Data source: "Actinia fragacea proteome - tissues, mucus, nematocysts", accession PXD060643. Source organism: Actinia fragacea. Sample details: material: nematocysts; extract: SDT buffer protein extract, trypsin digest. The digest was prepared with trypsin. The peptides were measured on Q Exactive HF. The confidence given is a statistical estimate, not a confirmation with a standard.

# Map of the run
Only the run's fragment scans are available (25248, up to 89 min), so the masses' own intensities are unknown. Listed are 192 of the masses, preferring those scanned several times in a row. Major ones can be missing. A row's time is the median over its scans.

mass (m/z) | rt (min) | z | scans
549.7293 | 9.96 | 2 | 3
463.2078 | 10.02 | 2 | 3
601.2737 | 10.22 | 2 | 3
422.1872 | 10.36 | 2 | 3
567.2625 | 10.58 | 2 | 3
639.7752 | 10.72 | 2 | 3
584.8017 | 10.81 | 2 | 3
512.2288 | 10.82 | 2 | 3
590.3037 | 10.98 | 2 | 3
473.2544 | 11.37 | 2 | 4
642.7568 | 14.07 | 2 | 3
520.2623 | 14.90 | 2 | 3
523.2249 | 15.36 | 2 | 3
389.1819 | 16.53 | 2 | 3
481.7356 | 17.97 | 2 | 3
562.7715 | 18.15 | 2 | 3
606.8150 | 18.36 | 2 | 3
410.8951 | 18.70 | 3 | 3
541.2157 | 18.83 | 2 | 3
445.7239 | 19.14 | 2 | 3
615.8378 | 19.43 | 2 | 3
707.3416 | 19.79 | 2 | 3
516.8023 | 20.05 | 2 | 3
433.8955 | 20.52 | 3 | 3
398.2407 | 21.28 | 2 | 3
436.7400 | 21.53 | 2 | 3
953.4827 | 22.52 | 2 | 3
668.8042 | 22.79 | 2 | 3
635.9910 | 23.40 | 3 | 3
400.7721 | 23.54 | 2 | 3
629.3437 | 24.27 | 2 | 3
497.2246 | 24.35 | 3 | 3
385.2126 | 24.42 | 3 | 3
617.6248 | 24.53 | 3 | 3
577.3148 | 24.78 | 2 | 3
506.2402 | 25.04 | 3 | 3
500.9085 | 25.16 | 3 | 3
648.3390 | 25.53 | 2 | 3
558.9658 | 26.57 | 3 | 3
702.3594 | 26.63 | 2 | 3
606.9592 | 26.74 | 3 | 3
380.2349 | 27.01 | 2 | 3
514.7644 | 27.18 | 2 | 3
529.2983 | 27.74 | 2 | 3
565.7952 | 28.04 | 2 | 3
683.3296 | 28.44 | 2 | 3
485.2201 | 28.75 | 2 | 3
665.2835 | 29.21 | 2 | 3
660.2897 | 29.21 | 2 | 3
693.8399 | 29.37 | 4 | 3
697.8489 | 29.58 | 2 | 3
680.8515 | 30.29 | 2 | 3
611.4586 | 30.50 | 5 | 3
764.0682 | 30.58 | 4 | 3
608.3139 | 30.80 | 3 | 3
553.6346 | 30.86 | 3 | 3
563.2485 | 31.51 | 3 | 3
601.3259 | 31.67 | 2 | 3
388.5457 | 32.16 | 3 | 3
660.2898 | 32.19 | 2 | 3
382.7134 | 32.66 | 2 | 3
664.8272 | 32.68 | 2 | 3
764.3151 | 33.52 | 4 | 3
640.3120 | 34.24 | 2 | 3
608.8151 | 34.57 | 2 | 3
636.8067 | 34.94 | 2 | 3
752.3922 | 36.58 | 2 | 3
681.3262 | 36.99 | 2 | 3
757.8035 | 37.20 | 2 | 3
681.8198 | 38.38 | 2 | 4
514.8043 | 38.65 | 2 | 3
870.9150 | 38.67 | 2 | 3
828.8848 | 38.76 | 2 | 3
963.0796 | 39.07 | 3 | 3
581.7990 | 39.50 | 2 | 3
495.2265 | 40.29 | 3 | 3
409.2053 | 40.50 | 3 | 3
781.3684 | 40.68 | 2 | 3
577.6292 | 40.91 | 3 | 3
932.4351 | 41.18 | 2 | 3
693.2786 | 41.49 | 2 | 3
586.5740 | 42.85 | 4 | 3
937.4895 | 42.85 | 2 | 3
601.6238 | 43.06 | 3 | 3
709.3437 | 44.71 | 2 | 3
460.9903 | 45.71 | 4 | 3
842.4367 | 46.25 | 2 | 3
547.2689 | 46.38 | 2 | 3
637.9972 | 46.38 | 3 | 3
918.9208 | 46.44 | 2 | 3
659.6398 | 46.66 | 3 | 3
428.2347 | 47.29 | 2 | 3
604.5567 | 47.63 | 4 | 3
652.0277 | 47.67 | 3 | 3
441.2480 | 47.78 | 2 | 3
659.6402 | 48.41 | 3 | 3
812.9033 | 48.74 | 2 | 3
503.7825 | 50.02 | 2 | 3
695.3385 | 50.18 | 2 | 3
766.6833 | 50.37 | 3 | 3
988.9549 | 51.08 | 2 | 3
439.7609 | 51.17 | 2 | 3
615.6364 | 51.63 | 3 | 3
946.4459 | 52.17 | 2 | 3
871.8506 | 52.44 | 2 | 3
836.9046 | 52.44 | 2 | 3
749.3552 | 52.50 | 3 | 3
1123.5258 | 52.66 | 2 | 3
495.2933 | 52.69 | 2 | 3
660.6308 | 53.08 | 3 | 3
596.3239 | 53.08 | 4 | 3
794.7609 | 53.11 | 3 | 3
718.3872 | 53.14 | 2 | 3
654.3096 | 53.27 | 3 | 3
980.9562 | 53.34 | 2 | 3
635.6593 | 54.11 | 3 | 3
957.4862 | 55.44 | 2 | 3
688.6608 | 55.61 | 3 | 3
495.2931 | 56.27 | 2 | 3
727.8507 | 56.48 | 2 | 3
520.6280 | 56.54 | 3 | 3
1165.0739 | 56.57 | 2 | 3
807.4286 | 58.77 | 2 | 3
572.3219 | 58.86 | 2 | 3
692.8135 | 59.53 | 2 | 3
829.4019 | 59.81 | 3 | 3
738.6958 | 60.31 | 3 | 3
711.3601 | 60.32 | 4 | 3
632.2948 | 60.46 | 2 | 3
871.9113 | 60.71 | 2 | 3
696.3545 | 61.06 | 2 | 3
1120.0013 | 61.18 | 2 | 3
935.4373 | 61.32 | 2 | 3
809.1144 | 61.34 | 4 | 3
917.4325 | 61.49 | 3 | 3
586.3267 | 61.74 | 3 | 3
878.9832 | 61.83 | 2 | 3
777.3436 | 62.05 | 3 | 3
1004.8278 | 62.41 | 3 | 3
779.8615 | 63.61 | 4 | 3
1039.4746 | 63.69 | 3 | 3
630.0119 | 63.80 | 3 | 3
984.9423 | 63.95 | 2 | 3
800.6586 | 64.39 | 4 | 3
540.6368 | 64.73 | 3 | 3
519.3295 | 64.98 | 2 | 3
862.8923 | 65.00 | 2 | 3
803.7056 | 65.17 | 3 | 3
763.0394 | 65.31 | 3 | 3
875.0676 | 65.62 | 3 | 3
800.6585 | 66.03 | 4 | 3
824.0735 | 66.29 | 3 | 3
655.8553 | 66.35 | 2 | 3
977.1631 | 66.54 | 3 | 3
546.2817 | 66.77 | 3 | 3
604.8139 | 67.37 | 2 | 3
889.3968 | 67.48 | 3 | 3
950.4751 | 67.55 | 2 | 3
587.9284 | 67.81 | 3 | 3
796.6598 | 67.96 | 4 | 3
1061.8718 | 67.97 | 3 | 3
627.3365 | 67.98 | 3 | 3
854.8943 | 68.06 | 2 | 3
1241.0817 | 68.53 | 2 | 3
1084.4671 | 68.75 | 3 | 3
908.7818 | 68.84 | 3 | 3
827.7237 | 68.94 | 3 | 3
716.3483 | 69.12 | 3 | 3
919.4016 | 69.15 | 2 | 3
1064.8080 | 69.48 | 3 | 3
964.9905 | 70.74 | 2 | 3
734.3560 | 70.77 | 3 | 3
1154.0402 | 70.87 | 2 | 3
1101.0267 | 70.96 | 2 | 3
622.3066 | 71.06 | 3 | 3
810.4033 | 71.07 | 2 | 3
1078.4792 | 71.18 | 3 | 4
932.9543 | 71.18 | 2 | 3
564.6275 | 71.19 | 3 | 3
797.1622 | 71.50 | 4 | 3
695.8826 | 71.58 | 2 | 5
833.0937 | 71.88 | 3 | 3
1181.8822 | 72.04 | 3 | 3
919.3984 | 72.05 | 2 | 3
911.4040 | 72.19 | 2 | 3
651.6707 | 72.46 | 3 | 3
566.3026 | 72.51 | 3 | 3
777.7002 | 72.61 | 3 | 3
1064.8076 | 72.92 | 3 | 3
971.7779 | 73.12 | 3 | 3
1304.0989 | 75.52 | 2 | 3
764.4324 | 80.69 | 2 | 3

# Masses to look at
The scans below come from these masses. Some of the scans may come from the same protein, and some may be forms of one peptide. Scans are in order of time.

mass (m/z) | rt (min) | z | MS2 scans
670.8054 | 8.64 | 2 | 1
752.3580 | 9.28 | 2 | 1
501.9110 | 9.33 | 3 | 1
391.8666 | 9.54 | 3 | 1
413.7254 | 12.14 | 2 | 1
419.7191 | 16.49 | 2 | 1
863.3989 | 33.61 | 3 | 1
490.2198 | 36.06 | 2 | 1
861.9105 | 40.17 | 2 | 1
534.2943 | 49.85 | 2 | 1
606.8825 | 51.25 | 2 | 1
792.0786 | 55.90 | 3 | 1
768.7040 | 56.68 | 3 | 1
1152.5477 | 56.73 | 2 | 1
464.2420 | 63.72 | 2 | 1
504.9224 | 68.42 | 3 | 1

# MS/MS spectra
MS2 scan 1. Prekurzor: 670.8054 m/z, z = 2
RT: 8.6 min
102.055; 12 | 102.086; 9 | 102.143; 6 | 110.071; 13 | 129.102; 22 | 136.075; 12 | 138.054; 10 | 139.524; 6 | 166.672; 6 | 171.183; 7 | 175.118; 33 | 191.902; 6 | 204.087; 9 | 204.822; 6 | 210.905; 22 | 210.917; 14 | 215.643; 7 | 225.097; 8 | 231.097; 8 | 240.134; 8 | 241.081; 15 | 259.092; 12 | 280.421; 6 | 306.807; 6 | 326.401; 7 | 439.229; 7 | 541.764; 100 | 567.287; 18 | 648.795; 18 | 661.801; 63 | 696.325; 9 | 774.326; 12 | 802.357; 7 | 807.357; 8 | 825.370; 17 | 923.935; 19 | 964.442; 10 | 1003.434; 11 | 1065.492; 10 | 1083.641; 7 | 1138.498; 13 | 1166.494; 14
Top candidate: EETREEQTYR - 99%
Protein: Fimbrin (LOC116306387, A0A6P8J2J9, Actinia tenebrosa)
Annotation: a1 at 102.055; imm Y at 136.075; y1 at 175.118; a2 at 231.097; b2-H2O at 241.081; b2 at 259.092; y3 at 439.229; y8++ at 541.764; y4 at 567.287; parent-H2O++ at 661.801; y5 at 696.325; b6 at 774.326; y6-H2O at 807.357; y6 at 825.370; y7-NH3 at 964.442; b8 at 1003.434; y8-NH3 at 1065.492; a9 at 1138.498; b9 at 1166.494

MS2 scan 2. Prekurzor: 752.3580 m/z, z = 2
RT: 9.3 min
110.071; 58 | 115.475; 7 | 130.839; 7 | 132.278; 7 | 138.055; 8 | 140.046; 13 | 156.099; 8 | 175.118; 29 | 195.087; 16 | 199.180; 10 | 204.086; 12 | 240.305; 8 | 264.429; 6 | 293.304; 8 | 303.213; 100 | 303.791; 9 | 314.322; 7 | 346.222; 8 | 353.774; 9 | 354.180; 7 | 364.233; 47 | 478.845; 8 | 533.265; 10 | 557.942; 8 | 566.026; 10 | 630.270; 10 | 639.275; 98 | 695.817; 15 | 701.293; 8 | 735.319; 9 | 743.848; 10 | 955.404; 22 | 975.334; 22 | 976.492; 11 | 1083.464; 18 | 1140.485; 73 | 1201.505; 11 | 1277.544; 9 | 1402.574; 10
Top candidate: IIHGQGYSDDDKR - 90%
Protein: Guanine nucleotide-binding protein subunit alpha (LOC116288167, A0A6P8H5S7, Actinia tenebrosa)
Annotation: imm H at 110.071; y1 at 175.118; int. HG at 195.087; a2 at 199.180; y2 at 303.213; b3-H2O at 346.222; b3 at 364.233; y4 at 533.265; y11-H2O++ at 630.270; y11++ at 639.275; y12++ at 695.817; y6 at 735.319; parent-NH3++ at 743.848; y8 at 955.404; y9 at 1083.464; y10 at 1140.485; b11 at 1201.505; y11 at 1277.544

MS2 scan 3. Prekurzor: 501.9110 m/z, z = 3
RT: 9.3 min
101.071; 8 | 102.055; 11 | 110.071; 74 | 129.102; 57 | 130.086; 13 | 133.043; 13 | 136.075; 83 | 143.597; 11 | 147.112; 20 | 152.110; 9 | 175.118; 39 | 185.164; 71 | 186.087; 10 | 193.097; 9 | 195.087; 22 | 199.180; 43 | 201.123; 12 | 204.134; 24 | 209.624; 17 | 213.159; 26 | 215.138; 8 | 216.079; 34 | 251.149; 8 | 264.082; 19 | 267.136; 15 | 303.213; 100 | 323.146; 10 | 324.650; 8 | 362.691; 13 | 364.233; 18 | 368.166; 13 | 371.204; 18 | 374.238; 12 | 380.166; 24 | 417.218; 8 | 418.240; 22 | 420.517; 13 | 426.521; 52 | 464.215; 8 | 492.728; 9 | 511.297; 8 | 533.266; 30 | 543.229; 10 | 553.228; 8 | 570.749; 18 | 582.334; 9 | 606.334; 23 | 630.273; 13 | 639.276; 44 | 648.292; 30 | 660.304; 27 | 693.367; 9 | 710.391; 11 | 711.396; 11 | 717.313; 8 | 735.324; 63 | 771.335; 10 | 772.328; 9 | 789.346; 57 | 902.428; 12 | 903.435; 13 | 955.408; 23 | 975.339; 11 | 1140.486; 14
Same neutral mass as scan 2, in a different charge state and at about the same time. Recurring here: scan 2's b3, y1, y2, y4, y6, y8, y10 and y11++.
Top candidate: IIHGQGYSDDDKR - 99%
Protein: Guanine nucleotide-binding protein subunit alpha (LOC116288167, A0A6P8H5S7, Actinia tenebrosa)
Annotation: imm Q at 101.071; imm H at 110.071; imm Y at 136.075; y2-NH3++ at 143.597; y2++ at 152.110; y1 at 175.118; int. GQ at 186.087; int. HG at 195.087; a2 at 199.180; y3++ at 209.624; int. IH at 251.149; y4++ at 267.136; y2 at 303.213; int. HGQ at 323.146; y5++ at 324.650; b3 at 364.233; y6++ at 368.166; int. HGQG at 380.166; y3 at 418.240; y11+++ at 426.521; y12+++ at 464.215; y4 at 533.266; y10++ at 570.749; b6 at 606.334; y11++ at 639.276; y5 at 648.292; y6-H2O at 717.313; y6 at 735.324; y8 at 955.408; y10 at 1140.486
Apparently also in the isolation window: C(+57.02)MQAHGIGK [z=2] - y1 at 147.112; y2 at 204.134; y4 at 374.238; y5 at 511.297; y6 at 582.334; y7 at 710.391

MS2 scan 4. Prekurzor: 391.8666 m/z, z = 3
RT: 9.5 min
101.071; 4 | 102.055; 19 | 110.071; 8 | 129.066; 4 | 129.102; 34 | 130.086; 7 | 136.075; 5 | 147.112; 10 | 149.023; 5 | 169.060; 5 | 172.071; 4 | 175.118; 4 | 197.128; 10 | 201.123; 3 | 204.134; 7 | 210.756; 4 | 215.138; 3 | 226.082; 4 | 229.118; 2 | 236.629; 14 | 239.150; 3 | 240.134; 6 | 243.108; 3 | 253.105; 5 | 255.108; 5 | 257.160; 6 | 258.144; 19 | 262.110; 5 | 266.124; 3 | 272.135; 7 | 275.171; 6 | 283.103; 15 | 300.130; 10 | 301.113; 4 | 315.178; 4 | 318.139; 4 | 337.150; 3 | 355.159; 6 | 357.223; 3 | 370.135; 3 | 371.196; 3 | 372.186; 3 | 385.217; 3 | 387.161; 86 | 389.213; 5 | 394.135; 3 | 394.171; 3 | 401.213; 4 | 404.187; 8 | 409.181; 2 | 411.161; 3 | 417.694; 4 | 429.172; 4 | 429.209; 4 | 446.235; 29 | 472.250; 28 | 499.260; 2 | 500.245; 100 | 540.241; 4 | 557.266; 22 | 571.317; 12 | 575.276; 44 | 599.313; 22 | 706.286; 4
Top candidate: DRDIVEGNQK - 99%
Protein: Fimbrin (LOC116306387, A0A6P8J2J9, Actinia tenebrosa)
Annotation: imm Q at 101.071; imm E at 102.055; y1-H2O at 129.102; y1-NH3 at 130.086; y1 at 147.112; int. GN at 172.071; int. DI-CO at 201.123; int. DI at 229.118; int. NQ at 243.108; b2-NH3 at 255.108; y2-H2O at 257.160; y2-NH3 at 258.144; b2 at 272.135; y2 at 275.171; int. EGN-H2O at 283.103; int. GNQ at 300.130; int. EGN at 301.113; b3-NH3 at 370.135; y3-NH3 at 372.186; int. RDI at 385.217; b3 at 387.161; y3 at 389.213; int. EGNQ at 429.172; y4-NH3 at 429.209; y4 at 446.235; a4 at 472.250; b4 at 500.245; y5-H2O at 557.266; a5 at 571.317; y5 at 575.276; b5 at 599.313

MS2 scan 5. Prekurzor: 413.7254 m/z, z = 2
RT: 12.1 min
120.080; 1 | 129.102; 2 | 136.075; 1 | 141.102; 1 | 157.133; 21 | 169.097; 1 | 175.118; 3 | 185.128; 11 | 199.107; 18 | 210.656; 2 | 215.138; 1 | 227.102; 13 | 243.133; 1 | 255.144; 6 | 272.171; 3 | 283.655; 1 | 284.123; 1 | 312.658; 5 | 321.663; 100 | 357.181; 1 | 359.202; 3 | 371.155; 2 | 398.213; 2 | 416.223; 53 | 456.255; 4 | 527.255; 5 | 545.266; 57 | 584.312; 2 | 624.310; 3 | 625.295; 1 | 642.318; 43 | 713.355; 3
Top candidate: LAPEGSPR - 99%
Protein: Fimbrin (LOC116306387, A0A6P8J2J9, Actinia tenebrosa)
Annotation: int. AP-CO at 141.102; a2 at 157.133; int. AP at 169.097; y1 at 175.118; b2 at 185.128; int. PE-CO at 199.107; int. PE at 227.102; y2-NH3 at 255.144; y2 at 272.171; int. PEG at 284.123; y6-H2O++ at 312.658; y6++ at 321.663; y7++ at 357.181; y3 at 359.202; int. PEGS at 371.155; y4-H2O at 398.213; y4 at 416.223; y5-H2O at 527.255; y5 at 545.266; y6-H2O at 624.310; y6-NH3 at 625.295; y6 at 642.318; y7 at 713.355

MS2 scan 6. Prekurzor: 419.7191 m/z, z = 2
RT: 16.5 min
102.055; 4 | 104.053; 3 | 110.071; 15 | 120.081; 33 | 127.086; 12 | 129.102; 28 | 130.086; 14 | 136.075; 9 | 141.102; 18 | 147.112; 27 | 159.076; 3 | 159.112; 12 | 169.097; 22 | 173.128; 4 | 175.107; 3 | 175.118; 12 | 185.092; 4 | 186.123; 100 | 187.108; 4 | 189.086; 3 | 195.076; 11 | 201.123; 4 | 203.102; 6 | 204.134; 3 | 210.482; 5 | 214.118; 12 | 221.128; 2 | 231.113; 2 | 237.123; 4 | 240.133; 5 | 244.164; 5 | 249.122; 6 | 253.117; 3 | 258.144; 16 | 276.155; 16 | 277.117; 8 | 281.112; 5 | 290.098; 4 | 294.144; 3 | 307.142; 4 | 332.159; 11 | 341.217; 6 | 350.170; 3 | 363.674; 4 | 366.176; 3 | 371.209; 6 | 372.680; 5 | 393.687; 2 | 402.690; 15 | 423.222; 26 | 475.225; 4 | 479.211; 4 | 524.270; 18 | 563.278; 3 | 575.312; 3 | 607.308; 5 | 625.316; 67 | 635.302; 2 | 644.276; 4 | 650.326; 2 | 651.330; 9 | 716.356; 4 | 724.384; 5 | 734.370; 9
Top candidate: NVTTFEK - 99%
Protein: Guanine nucleotide-binding protein subunit alpha (LOC116288167, A0A6P8H5S7, Actinia tenebrosa)
Annotation: imm E at 102.055; imm F at 120.081; y1-H2O at 129.102; y1-NH3 at 130.086; y1 at 147.112; int. VT-CO at 173.128; int. TT-CO at 175.107; int. TT-H2O at 185.092; a2 at 186.123; int. VT at 201.123; int. TT at 203.102; b2 at 214.118; int. TF-CO at 221.128; int. TF-H2O at 231.113; int. TF at 249.122; y2-H2O at 258.144; y2 at 276.155; int. FE at 277.117; int. TTF-H2O at 332.159; int. TTF at 350.170; y3 at 423.222; int. TTFE at 479.211; y4 at 524.270; b5 at 563.278; y5-H2O at 607.308; y5 at 625.316; y6 at 724.384

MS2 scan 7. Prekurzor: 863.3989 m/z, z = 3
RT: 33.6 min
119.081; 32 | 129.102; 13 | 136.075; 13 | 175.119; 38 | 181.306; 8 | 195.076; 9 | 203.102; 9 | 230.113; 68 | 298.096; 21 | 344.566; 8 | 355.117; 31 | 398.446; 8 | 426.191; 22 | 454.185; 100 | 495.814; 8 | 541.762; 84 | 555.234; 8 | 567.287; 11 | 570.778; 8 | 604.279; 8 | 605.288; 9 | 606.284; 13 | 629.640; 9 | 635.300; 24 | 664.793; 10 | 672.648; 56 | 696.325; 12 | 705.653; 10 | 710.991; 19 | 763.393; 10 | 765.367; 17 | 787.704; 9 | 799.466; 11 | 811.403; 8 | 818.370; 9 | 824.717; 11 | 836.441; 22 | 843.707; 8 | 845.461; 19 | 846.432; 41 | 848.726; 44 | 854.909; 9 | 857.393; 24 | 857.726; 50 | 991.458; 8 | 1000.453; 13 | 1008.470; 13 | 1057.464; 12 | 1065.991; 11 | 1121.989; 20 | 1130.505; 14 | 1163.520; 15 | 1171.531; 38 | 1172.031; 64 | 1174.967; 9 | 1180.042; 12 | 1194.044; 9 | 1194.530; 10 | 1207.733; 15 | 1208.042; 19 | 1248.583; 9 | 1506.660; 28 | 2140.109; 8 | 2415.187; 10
Compared with scan 1, this peptide measures about 1247.58 Da heavier. Recurring here: scan 1's y1, y4, y5 and y8++. Shifted by that mass: that scan's b2 to 1506.660 (b12 here).
Top candidate: TQVEDENLYREETREEQTYR - 99%
Protein: Fimbrin (LOC116306387, A0A6P8J2J9, Actinia tenebrosa)
Annotation: imm Y at 136.075; y1 at 175.119; b2 at 230.113; y8++ at 541.762; b5-H2O at 555.234; y4 at 567.287; y9++ at 606.284; y5 at 696.325; parent-H2O+++ at 857.393; parent-NH3+++ at 857.726; y15++ at 1008.470; y16-NH3++ at 1057.464; y16++ at 1065.991; y17-NH3++ at 1121.989; y17++ at 1130.505; y18-NH3++ at 1171.531; y18-NH3++ iso1 at 1172.031; y18++ at 1180.042; y9-NH3 at 1194.530; b10 at 1248.583; b12 at 1506.660

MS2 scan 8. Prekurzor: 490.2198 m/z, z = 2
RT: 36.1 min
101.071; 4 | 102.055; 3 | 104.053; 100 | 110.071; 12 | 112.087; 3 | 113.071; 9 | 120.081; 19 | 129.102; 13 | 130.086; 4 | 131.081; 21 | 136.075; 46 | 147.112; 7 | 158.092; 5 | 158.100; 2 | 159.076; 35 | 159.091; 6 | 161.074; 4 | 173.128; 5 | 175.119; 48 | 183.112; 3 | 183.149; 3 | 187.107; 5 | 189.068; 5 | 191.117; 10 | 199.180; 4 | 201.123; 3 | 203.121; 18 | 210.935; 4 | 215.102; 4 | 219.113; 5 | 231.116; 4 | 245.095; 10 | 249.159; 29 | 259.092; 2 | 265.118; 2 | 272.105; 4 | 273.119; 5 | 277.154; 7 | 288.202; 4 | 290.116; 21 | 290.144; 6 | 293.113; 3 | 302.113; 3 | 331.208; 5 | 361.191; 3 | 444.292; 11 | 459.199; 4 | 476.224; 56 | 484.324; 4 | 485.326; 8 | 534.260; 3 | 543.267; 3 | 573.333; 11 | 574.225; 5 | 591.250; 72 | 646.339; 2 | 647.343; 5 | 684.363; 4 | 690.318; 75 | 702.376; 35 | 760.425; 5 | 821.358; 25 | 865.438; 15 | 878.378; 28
Top candidate: TGMVDWDR - 99%
Protein: Fimbrin (LOC116306387, A0A6P8J2J9, Actinia tenebrosa)
Annotation: imm M at 104.053; imm R-NH3 at 112.087; a2 at 131.081; y1-NH3 at 158.092; b2 at 159.076; imm W at 159.091; int. GM-CO at 161.074; y1 at 175.119; int. VD-CO at 187.107; int. GM at 189.068; int. MV-CO at 203.121; int. VD at 215.102; int. MV at 231.116; b3-H2O at 272.105; y2-NH3 at 273.119; b3 at 290.116; y2 at 290.144; int. DW at 302.113; y3-NH3 at 459.199; y3 at 476.224; y4-NH3 at 574.225; y4 at 591.250; y5 at 690.318; y6 at 821.358; y7 at 878.378

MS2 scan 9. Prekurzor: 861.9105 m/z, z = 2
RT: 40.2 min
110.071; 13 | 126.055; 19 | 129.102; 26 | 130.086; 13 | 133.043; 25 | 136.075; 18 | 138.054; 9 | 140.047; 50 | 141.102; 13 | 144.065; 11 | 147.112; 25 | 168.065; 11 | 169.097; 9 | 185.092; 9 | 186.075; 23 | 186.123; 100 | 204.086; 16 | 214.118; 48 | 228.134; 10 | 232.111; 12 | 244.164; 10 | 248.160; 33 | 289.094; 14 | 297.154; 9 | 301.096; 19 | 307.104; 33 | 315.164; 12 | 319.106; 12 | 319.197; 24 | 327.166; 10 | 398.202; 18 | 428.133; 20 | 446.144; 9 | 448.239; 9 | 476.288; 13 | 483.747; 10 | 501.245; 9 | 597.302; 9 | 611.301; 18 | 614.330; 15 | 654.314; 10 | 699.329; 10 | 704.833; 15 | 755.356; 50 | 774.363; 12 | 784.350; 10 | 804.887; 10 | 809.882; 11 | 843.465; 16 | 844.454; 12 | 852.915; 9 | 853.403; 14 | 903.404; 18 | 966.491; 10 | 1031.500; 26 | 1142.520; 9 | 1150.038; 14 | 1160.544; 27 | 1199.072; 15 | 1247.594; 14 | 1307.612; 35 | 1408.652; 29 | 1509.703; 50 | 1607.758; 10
Against scan 6, this peptide measures about 884.38 Da heavier. Shared peaks include scan 6's b2 and y1. Moved by the same mass: scan 6's y2 to 1160.544 (y9 here), y3 to 1307.612 (y10 here), y4 to 1408.652 (y11 here), y5 to 1509.703 (y12 here).
Top candidate: NVTTFEKEYYEATK - 90%
Protein: Guanine nucleotide-binding protein subunit alpha (LOC116288167, A0A6P8H5S7, Actinia tenebrosa)
Annotation: y1-H2O at 129.102; y1-NH3 at 130.086; imm Y at 136.075; y1 at 147.112; a2 at 186.123; b2 at 214.118; y2 at 248.160; b3-H2O at 297.154; b3 at 315.164; y3 at 319.197; b4-H2O at 398.202; y4 at 448.239; y5 at 611.301; y10++ at 654.314; y11++ at 704.833; y12++ at 755.356; y6 at 774.363; y13++ at 804.887; parent-H2O++ at 852.915; parent-NH3++ at 853.403; y7 at 903.404; y8 at 1031.500; y9 at 1160.544; y10 at 1307.612; y11 at 1408.652; y12 at 1509.703

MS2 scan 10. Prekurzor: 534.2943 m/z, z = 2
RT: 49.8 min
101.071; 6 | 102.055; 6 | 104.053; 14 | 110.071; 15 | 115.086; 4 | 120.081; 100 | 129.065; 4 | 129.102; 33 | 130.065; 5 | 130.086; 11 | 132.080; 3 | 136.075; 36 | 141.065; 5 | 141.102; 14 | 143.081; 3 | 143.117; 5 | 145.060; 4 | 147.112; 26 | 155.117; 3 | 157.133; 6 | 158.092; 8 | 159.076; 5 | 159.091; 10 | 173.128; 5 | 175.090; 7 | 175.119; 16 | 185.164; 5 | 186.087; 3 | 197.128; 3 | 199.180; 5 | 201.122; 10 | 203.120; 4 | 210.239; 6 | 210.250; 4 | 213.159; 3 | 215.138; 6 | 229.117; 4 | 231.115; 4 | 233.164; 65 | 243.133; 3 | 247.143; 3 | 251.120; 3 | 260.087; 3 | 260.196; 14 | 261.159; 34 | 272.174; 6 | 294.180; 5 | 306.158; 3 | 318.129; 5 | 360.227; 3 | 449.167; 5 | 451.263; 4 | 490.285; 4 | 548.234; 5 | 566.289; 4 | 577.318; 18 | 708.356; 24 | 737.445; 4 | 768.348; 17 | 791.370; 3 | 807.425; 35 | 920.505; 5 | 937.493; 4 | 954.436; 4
Top candidate: FLVMSTEIK - 99%
Protein: Motile sperm domain-containing protein 2-like (LOC116292439, A0A6P8HSH7, Actinia tenebrosa)
Annotation: imm E at 102.055; imm M at 104.053; imm F at 120.081; y1-H2O at 129.102; y1-NH3 at 130.086; y1 at 147.112; int. LV-CO at 185.164; int. VM-CO at 203.120; int. LV at 213.159; int. EI-CO at 215.138; int. VM at 231.115; a2 at 233.164; int. EI at 243.133; y2 at 260.196; b2 at 261.159; int. STE at 318.129; b3 at 360.227; int. MSTE at 449.167; y4 at 490.285; y5 at 577.318; y6 at 708.356; y7 at 807.425; y8 at 920.505

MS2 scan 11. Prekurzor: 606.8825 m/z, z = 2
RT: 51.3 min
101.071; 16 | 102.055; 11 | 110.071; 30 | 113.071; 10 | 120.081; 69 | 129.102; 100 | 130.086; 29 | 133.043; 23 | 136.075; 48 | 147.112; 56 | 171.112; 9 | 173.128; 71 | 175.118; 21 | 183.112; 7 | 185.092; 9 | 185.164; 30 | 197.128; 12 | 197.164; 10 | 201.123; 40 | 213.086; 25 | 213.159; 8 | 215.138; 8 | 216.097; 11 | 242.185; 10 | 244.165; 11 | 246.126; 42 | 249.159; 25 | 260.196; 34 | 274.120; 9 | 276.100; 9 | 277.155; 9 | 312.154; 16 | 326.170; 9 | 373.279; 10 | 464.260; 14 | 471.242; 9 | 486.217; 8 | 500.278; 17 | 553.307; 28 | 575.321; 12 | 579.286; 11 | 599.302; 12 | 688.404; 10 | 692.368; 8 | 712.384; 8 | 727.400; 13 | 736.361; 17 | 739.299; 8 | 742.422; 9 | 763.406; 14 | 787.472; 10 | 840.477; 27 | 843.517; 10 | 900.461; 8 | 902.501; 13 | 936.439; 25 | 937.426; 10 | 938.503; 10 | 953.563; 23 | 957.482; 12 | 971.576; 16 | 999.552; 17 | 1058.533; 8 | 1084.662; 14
Top candidate: KLQDELLILK - 99%
Protein: Leucine-rich repeat flightless-interacting protein 2-like (LOC116294515, A0A6P8HS56, Actinia tenebrosa)
Annotation: imm Q at 101.071; imm E at 102.055; y1-H2O at 129.102; y1-NH3 at 130.086; y1 at 147.112; b2 at 242.185; y2 at 260.196; y3 at 373.279; b6 at 727.400; b7 at 840.477; y7 at 843.517; b8 at 953.563; y8 at 971.576; y9 at 1084.662

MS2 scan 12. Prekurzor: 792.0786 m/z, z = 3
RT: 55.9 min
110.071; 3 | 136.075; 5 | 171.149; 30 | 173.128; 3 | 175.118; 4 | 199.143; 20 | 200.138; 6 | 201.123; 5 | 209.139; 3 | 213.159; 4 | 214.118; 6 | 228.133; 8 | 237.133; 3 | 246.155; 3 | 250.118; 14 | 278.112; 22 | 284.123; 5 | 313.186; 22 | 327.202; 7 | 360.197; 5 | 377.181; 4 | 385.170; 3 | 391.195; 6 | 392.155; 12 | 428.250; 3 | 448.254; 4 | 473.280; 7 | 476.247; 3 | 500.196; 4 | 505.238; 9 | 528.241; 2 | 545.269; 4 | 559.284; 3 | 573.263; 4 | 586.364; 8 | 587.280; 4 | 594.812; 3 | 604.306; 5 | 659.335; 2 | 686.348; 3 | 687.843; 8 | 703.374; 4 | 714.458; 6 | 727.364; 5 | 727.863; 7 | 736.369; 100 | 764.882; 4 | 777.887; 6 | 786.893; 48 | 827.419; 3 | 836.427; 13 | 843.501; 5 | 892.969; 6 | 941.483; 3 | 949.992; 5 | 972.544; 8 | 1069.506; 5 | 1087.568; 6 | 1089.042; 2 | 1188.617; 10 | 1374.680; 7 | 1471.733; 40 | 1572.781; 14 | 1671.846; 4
Top candidate: VVNYNLVTPGETDEEKLLNAR - 99%
Protein: Fimbrin (LOC116306387, A0A6P8J2J9, Actinia tenebrosa)
Annotation: imm Y at 136.075; a2 at 171.149; int. VT-CO at 173.128; y1 at 175.118; b2 at 199.143; int. NL-CO at 200.138; int. VT at 201.123; int. LV at 213.159; int. VN at 214.118; int. NL at 228.133; y2 at 246.155; int. NY-CO at 250.118; int. NY at 278.112; int. PGE at 284.123; b3 at 313.186; int. NLV at 327.202; y3 at 360.197; int. VNY at 377.181; int. TPGE at 385.170; int. YNL at 391.195; int. NYN at 392.155; int. NLVT at 428.250; a4 at 448.254; y4 at 473.280; b4 at 476.247; int. PGETD at 500.196; int. NYNL at 505.238; b5-NH3 at 573.263; y5 at 586.364; y10++ at 594.812; y11++ at 659.335; b6-NH3 at 686.348; y12++ at 687.843; b6 at 703.374; y6 at 714.458; y13-H2O++ at 727.364; y13-NH3++ at 727.863; y13++ at 736.369; y14-H2O++ at 777.887; y14++ at 786.893; y15-H2O++ at 827.419; y15++ at 836.427; y7 at 843.501; y16++ at 892.969; y17-NH3++ at 941.483; y17++ at 949.992; y8 at 972.544; y9 at 1087.568; y10 at 1188.617; y12 at 1374.680; y13 at 1471.733; y14 at 1572.781; y15 at 1671.846

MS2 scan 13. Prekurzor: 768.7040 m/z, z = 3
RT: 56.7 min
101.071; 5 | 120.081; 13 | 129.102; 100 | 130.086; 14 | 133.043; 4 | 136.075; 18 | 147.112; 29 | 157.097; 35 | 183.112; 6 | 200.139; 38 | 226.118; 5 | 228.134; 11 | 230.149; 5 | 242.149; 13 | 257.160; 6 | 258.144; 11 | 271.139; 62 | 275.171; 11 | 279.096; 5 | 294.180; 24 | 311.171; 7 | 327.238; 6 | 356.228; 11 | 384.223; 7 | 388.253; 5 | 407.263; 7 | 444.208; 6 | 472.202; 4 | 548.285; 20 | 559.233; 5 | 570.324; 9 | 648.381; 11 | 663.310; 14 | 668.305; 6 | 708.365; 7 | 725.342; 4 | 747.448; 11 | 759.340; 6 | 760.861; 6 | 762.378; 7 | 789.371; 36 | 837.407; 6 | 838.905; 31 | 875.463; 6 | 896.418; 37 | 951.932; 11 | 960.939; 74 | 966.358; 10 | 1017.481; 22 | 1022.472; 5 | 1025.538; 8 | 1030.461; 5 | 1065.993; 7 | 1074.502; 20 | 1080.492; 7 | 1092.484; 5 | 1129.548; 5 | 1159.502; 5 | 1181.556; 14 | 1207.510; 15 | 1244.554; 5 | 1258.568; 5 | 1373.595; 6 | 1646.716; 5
Top candidate: GVNIEDVGAC(+57.02)REELVDC(+57.02)LQK - 99%
Protein: Uncharacterized protein LOC116288555 isoform X2 (LOC116288555, A0A6P8HF24, Actinia tenebrosa)
Annotation: imm Q at 101.071; a2 at 129.102; y1-NH3 at 130.086; imm C(cam) at 133.043; y1 at 147.112; b2 at 157.097; int. NI-CO at 200.139; int. NI at 228.134; int. LQ at 242.149; y2-H2O at 257.160; y2-NH3 at 258.144; b3 at 271.139; y2 at 275.171; a4 at 356.228; b4 at 384.223; y3 at 388.253; int. NIED at 472.202; y4 at 548.285; y5 at 663.310; y11++ at 725.342; y12++ at 760.861; y6 at 762.378; y13++ at 789.371; b9-H2O at 837.407; y14++ at 838.905; y7 at 875.463; y15++ at 896.418; y16-H2O++ at 951.932; y16++ at 960.939; y17++ at 1017.481; y18-NH3++ at 1065.993; y18++ at 1074.502

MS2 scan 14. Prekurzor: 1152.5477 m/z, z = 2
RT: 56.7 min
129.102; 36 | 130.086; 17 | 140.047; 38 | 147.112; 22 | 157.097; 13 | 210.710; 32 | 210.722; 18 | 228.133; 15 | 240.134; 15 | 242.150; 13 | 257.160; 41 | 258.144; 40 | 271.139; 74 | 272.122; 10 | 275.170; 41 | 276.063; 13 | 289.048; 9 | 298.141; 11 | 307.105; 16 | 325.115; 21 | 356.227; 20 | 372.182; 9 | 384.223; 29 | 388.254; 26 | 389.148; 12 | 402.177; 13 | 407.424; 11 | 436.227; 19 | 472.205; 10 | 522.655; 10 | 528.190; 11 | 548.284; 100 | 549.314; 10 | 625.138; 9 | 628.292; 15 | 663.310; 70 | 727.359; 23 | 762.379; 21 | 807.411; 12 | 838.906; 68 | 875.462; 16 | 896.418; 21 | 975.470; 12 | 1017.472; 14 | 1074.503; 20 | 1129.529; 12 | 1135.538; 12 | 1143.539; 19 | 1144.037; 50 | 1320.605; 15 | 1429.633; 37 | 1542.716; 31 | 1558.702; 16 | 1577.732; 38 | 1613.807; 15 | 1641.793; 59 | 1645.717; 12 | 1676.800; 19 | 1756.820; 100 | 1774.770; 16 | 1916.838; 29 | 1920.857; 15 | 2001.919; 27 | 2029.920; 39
Same neutral mass as scan 13, in a different charge state and at about the same time. The peaks in common include scan 13's y4, y5, y6, y7, y14++, y15++, y17++ and y18++.
Top candidate: GVNIEDVGAC(+57.02)REELVDC(+57.02)LQK - 99%
Protein: Uncharacterized protein LOC116288555 isoform X2 (LOC116288555, A0A6P8HF24, Actinia tenebrosa)
Annotation: a2 at 129.102; y1-NH3 at 130.086; y1 at 147.112; b2 at 157.097; int. NI at 228.133; int. LQ at 242.150; y2-H2O at 257.160; y2-NH3 at 258.144; b3 at 271.139; int. DVG at 272.122; y2 at 275.170; int. DC(+57.02) at 276.063; a4 at 356.227; b4 at 384.223; y3 at 388.254; int. DC(+57.02)L at 389.148; int. C(+57.02)LQ at 402.177; int. NIED at 472.205; y4 at 548.284; b6 at 628.292; y5 at 663.310; b7 at 727.359; y6 at 762.379; y14++ at 838.906; y7 at 875.462; y15++ at 896.418; y17++ at 1017.472; y18++ at 1074.503; parent-H2O++ at 1143.539; parent-NH3++ at 1144.037; b13 at 1429.633; b14 at 1542.716; y13 at 1577.732; b15 at 1641.793; y14 at 1676.800; b16 at 1756.820; b17 at 1916.838; y16 at 1920.857; a18 at 2001.919; b18 at 2029.920

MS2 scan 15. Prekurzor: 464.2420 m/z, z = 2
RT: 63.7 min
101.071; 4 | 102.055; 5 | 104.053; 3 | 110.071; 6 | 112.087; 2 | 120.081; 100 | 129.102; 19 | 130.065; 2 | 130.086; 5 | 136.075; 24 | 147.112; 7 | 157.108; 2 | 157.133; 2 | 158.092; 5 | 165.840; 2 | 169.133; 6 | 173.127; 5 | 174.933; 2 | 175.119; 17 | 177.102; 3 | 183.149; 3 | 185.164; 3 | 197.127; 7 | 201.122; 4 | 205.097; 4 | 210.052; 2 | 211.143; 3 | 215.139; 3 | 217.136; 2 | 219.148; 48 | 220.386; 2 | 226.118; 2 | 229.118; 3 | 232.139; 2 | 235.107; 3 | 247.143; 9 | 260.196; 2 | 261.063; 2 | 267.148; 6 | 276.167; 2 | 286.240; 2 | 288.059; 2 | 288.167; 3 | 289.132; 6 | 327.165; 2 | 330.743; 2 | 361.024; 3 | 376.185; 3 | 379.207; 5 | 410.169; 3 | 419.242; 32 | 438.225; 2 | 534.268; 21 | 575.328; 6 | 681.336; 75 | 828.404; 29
Top candidate: VFFDLMR - 99%
Protein: small monomeric GTPase (LOC116306705, A0A6P8IYQ7, Actinia tenebrosa)
Annotation: imm M at 104.053; imm R-NH3 at 112.087; imm F at 120.081; y1-H2O at 157.108; y1-NH3 at 158.092; y1 at 175.119; int. DL-CO at 201.122; a2 at 219.148; int. DL at 229.118; b2 at 247.143; y2-NH3 at 289.132; int. FDL at 376.185; int. FFD at 410.169; y3 at 419.242; y4 at 534.268; y5 at 681.336; y6 at 828.404

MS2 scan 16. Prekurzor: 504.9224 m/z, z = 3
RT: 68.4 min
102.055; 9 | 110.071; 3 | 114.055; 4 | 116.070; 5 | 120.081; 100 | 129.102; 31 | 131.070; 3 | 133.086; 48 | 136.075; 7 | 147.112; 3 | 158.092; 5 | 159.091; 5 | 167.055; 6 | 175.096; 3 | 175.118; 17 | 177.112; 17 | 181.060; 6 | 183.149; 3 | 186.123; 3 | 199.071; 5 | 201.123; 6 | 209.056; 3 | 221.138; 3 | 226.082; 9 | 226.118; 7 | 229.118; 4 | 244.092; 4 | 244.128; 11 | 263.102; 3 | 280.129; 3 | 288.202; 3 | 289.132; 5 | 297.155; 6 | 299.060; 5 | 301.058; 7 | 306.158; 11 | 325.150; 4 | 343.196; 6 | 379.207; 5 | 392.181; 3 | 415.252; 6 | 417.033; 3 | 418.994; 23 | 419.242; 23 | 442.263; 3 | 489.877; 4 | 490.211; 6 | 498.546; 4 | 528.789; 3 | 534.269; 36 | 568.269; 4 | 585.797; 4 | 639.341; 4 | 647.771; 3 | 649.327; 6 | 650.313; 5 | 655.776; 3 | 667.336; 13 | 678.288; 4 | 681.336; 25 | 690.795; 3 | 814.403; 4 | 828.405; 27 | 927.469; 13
Relative to scan 15, the neutral mass is about 585.28 Da heavier. Shared peaks include scan 15's y1, y3, y4, y5 and y6.
Top candidate: ENVDKVFFDLMR - 99%
Protein: small monomeric GTPase (LOC116306705, A0A6P8IYQ7, Actinia tenebrosa)
Annotation: a1 at 102.055; imm F at 120.081; y1-NH3 at 158.092; y1 at 175.118; int. DL-CO at 201.123; b2-H2O at 226.082; int. DL at 229.118; b2 at 244.092; int. DK at 244.128; int. FD at 263.102; y2-NH3 at 289.132; y2 at 306.158; b3-H2O at 325.150; int. VDK at 343.196; y3 at 419.242; int. VDKV at 442.263; y4 at 534.269; b5-H2O at 568.269; y9++ at 585.797; b6-H2O at 667.336; y5 at 681.336; b7-H2O at 814.403; y6 at 828.405; y7 at 927.469

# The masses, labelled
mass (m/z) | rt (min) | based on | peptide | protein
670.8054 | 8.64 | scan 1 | EETREEQTYR | Fimbrin (A0A6P8J2J9)
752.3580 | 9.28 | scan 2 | IIHGQGYSDDDKR | Guanine nucleotide-binding protein subunit alpha (A0A6P8H5S7)
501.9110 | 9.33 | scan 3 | IIHGQGYSDDDKR | Guanine nucleotide-binding protein subunit alpha (A0A6P8H5S7)
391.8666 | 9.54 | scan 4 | DRDIVEGNQK | Fimbrin (A0A6P8J2J9)
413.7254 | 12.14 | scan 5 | LAPEGSPR | Fimbrin (A0A6P8J2J9)
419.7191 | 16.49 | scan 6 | NVTTFEK | Guanine nucleotide-binding protein subunit alpha (A0A6P8H5S7)
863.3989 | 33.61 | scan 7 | TQVEDENLYREETREEQTYR | Fimbrin (A0A6P8J2J9)
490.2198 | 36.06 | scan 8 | TGMVDWDR | Fimbrin (A0A6P8J2J9)
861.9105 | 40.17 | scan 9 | NVTTFEKEYYEATK | Guanine nucleotide-binding protein subunit alpha (A0A6P8H5S7)
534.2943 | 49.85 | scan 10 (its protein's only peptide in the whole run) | FLVMSTEIK | Motile sperm domain-containing protein 2-like (A0A6P8HSH7) (rests on one peptide)
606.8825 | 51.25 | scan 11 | KLQDELLILK | Leucine-rich repeat flightless-interacting protein 2-like (A0A6P8HS56)
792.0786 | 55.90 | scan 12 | VVNYNLVTPGETDEEKLLNAR | Fimbrin (A0A6P8J2J9)
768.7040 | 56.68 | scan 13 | GVNIEDVGAC(+57.02)REELVDC(+57.02)LQK | Uncharacterized protein LOC116288555 isoform X2 (A0A6P8HF24)
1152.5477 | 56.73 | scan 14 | GVNIEDVGAC(+57.02)REELVDC(+57.02)LQK | Uncharacterized protein LOC116288555 isoform X2 (A0A6P8HF24)
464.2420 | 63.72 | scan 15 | VFFDLMR | small monomeric GTPase (A0A6P8IYQ7)
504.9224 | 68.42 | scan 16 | ENVDKVFFDLMR | small monomeric GTPase (A0A6P8IYQ7)

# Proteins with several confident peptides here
- Scans 1, 4, 5, 7, 8 and 12: 6 peptides of Fimbrin (LOC116306387, A0A6P8J2J9, Actinia tenebrosa). These scans cover residues 382-391, 417-436, 470-477, 546-553 and 601-621 of its 676 residues.
- Scans 2, 3, 6 and 9: 3 peptides of Guanine nucleotide-binding protein subunit alpha (LOC116288167, A0A6P8H5S7, Actinia tenebrosa). These scans cover residues 56-68 and 115-128 of its 354 residues.
- Scans 15 and 16: 2 peptides of small monomeric GTPase (LOC116306705, A0A6P8IYQ7, Actinia tenebrosa). These scans cover residues 159-170 of its 199 residues.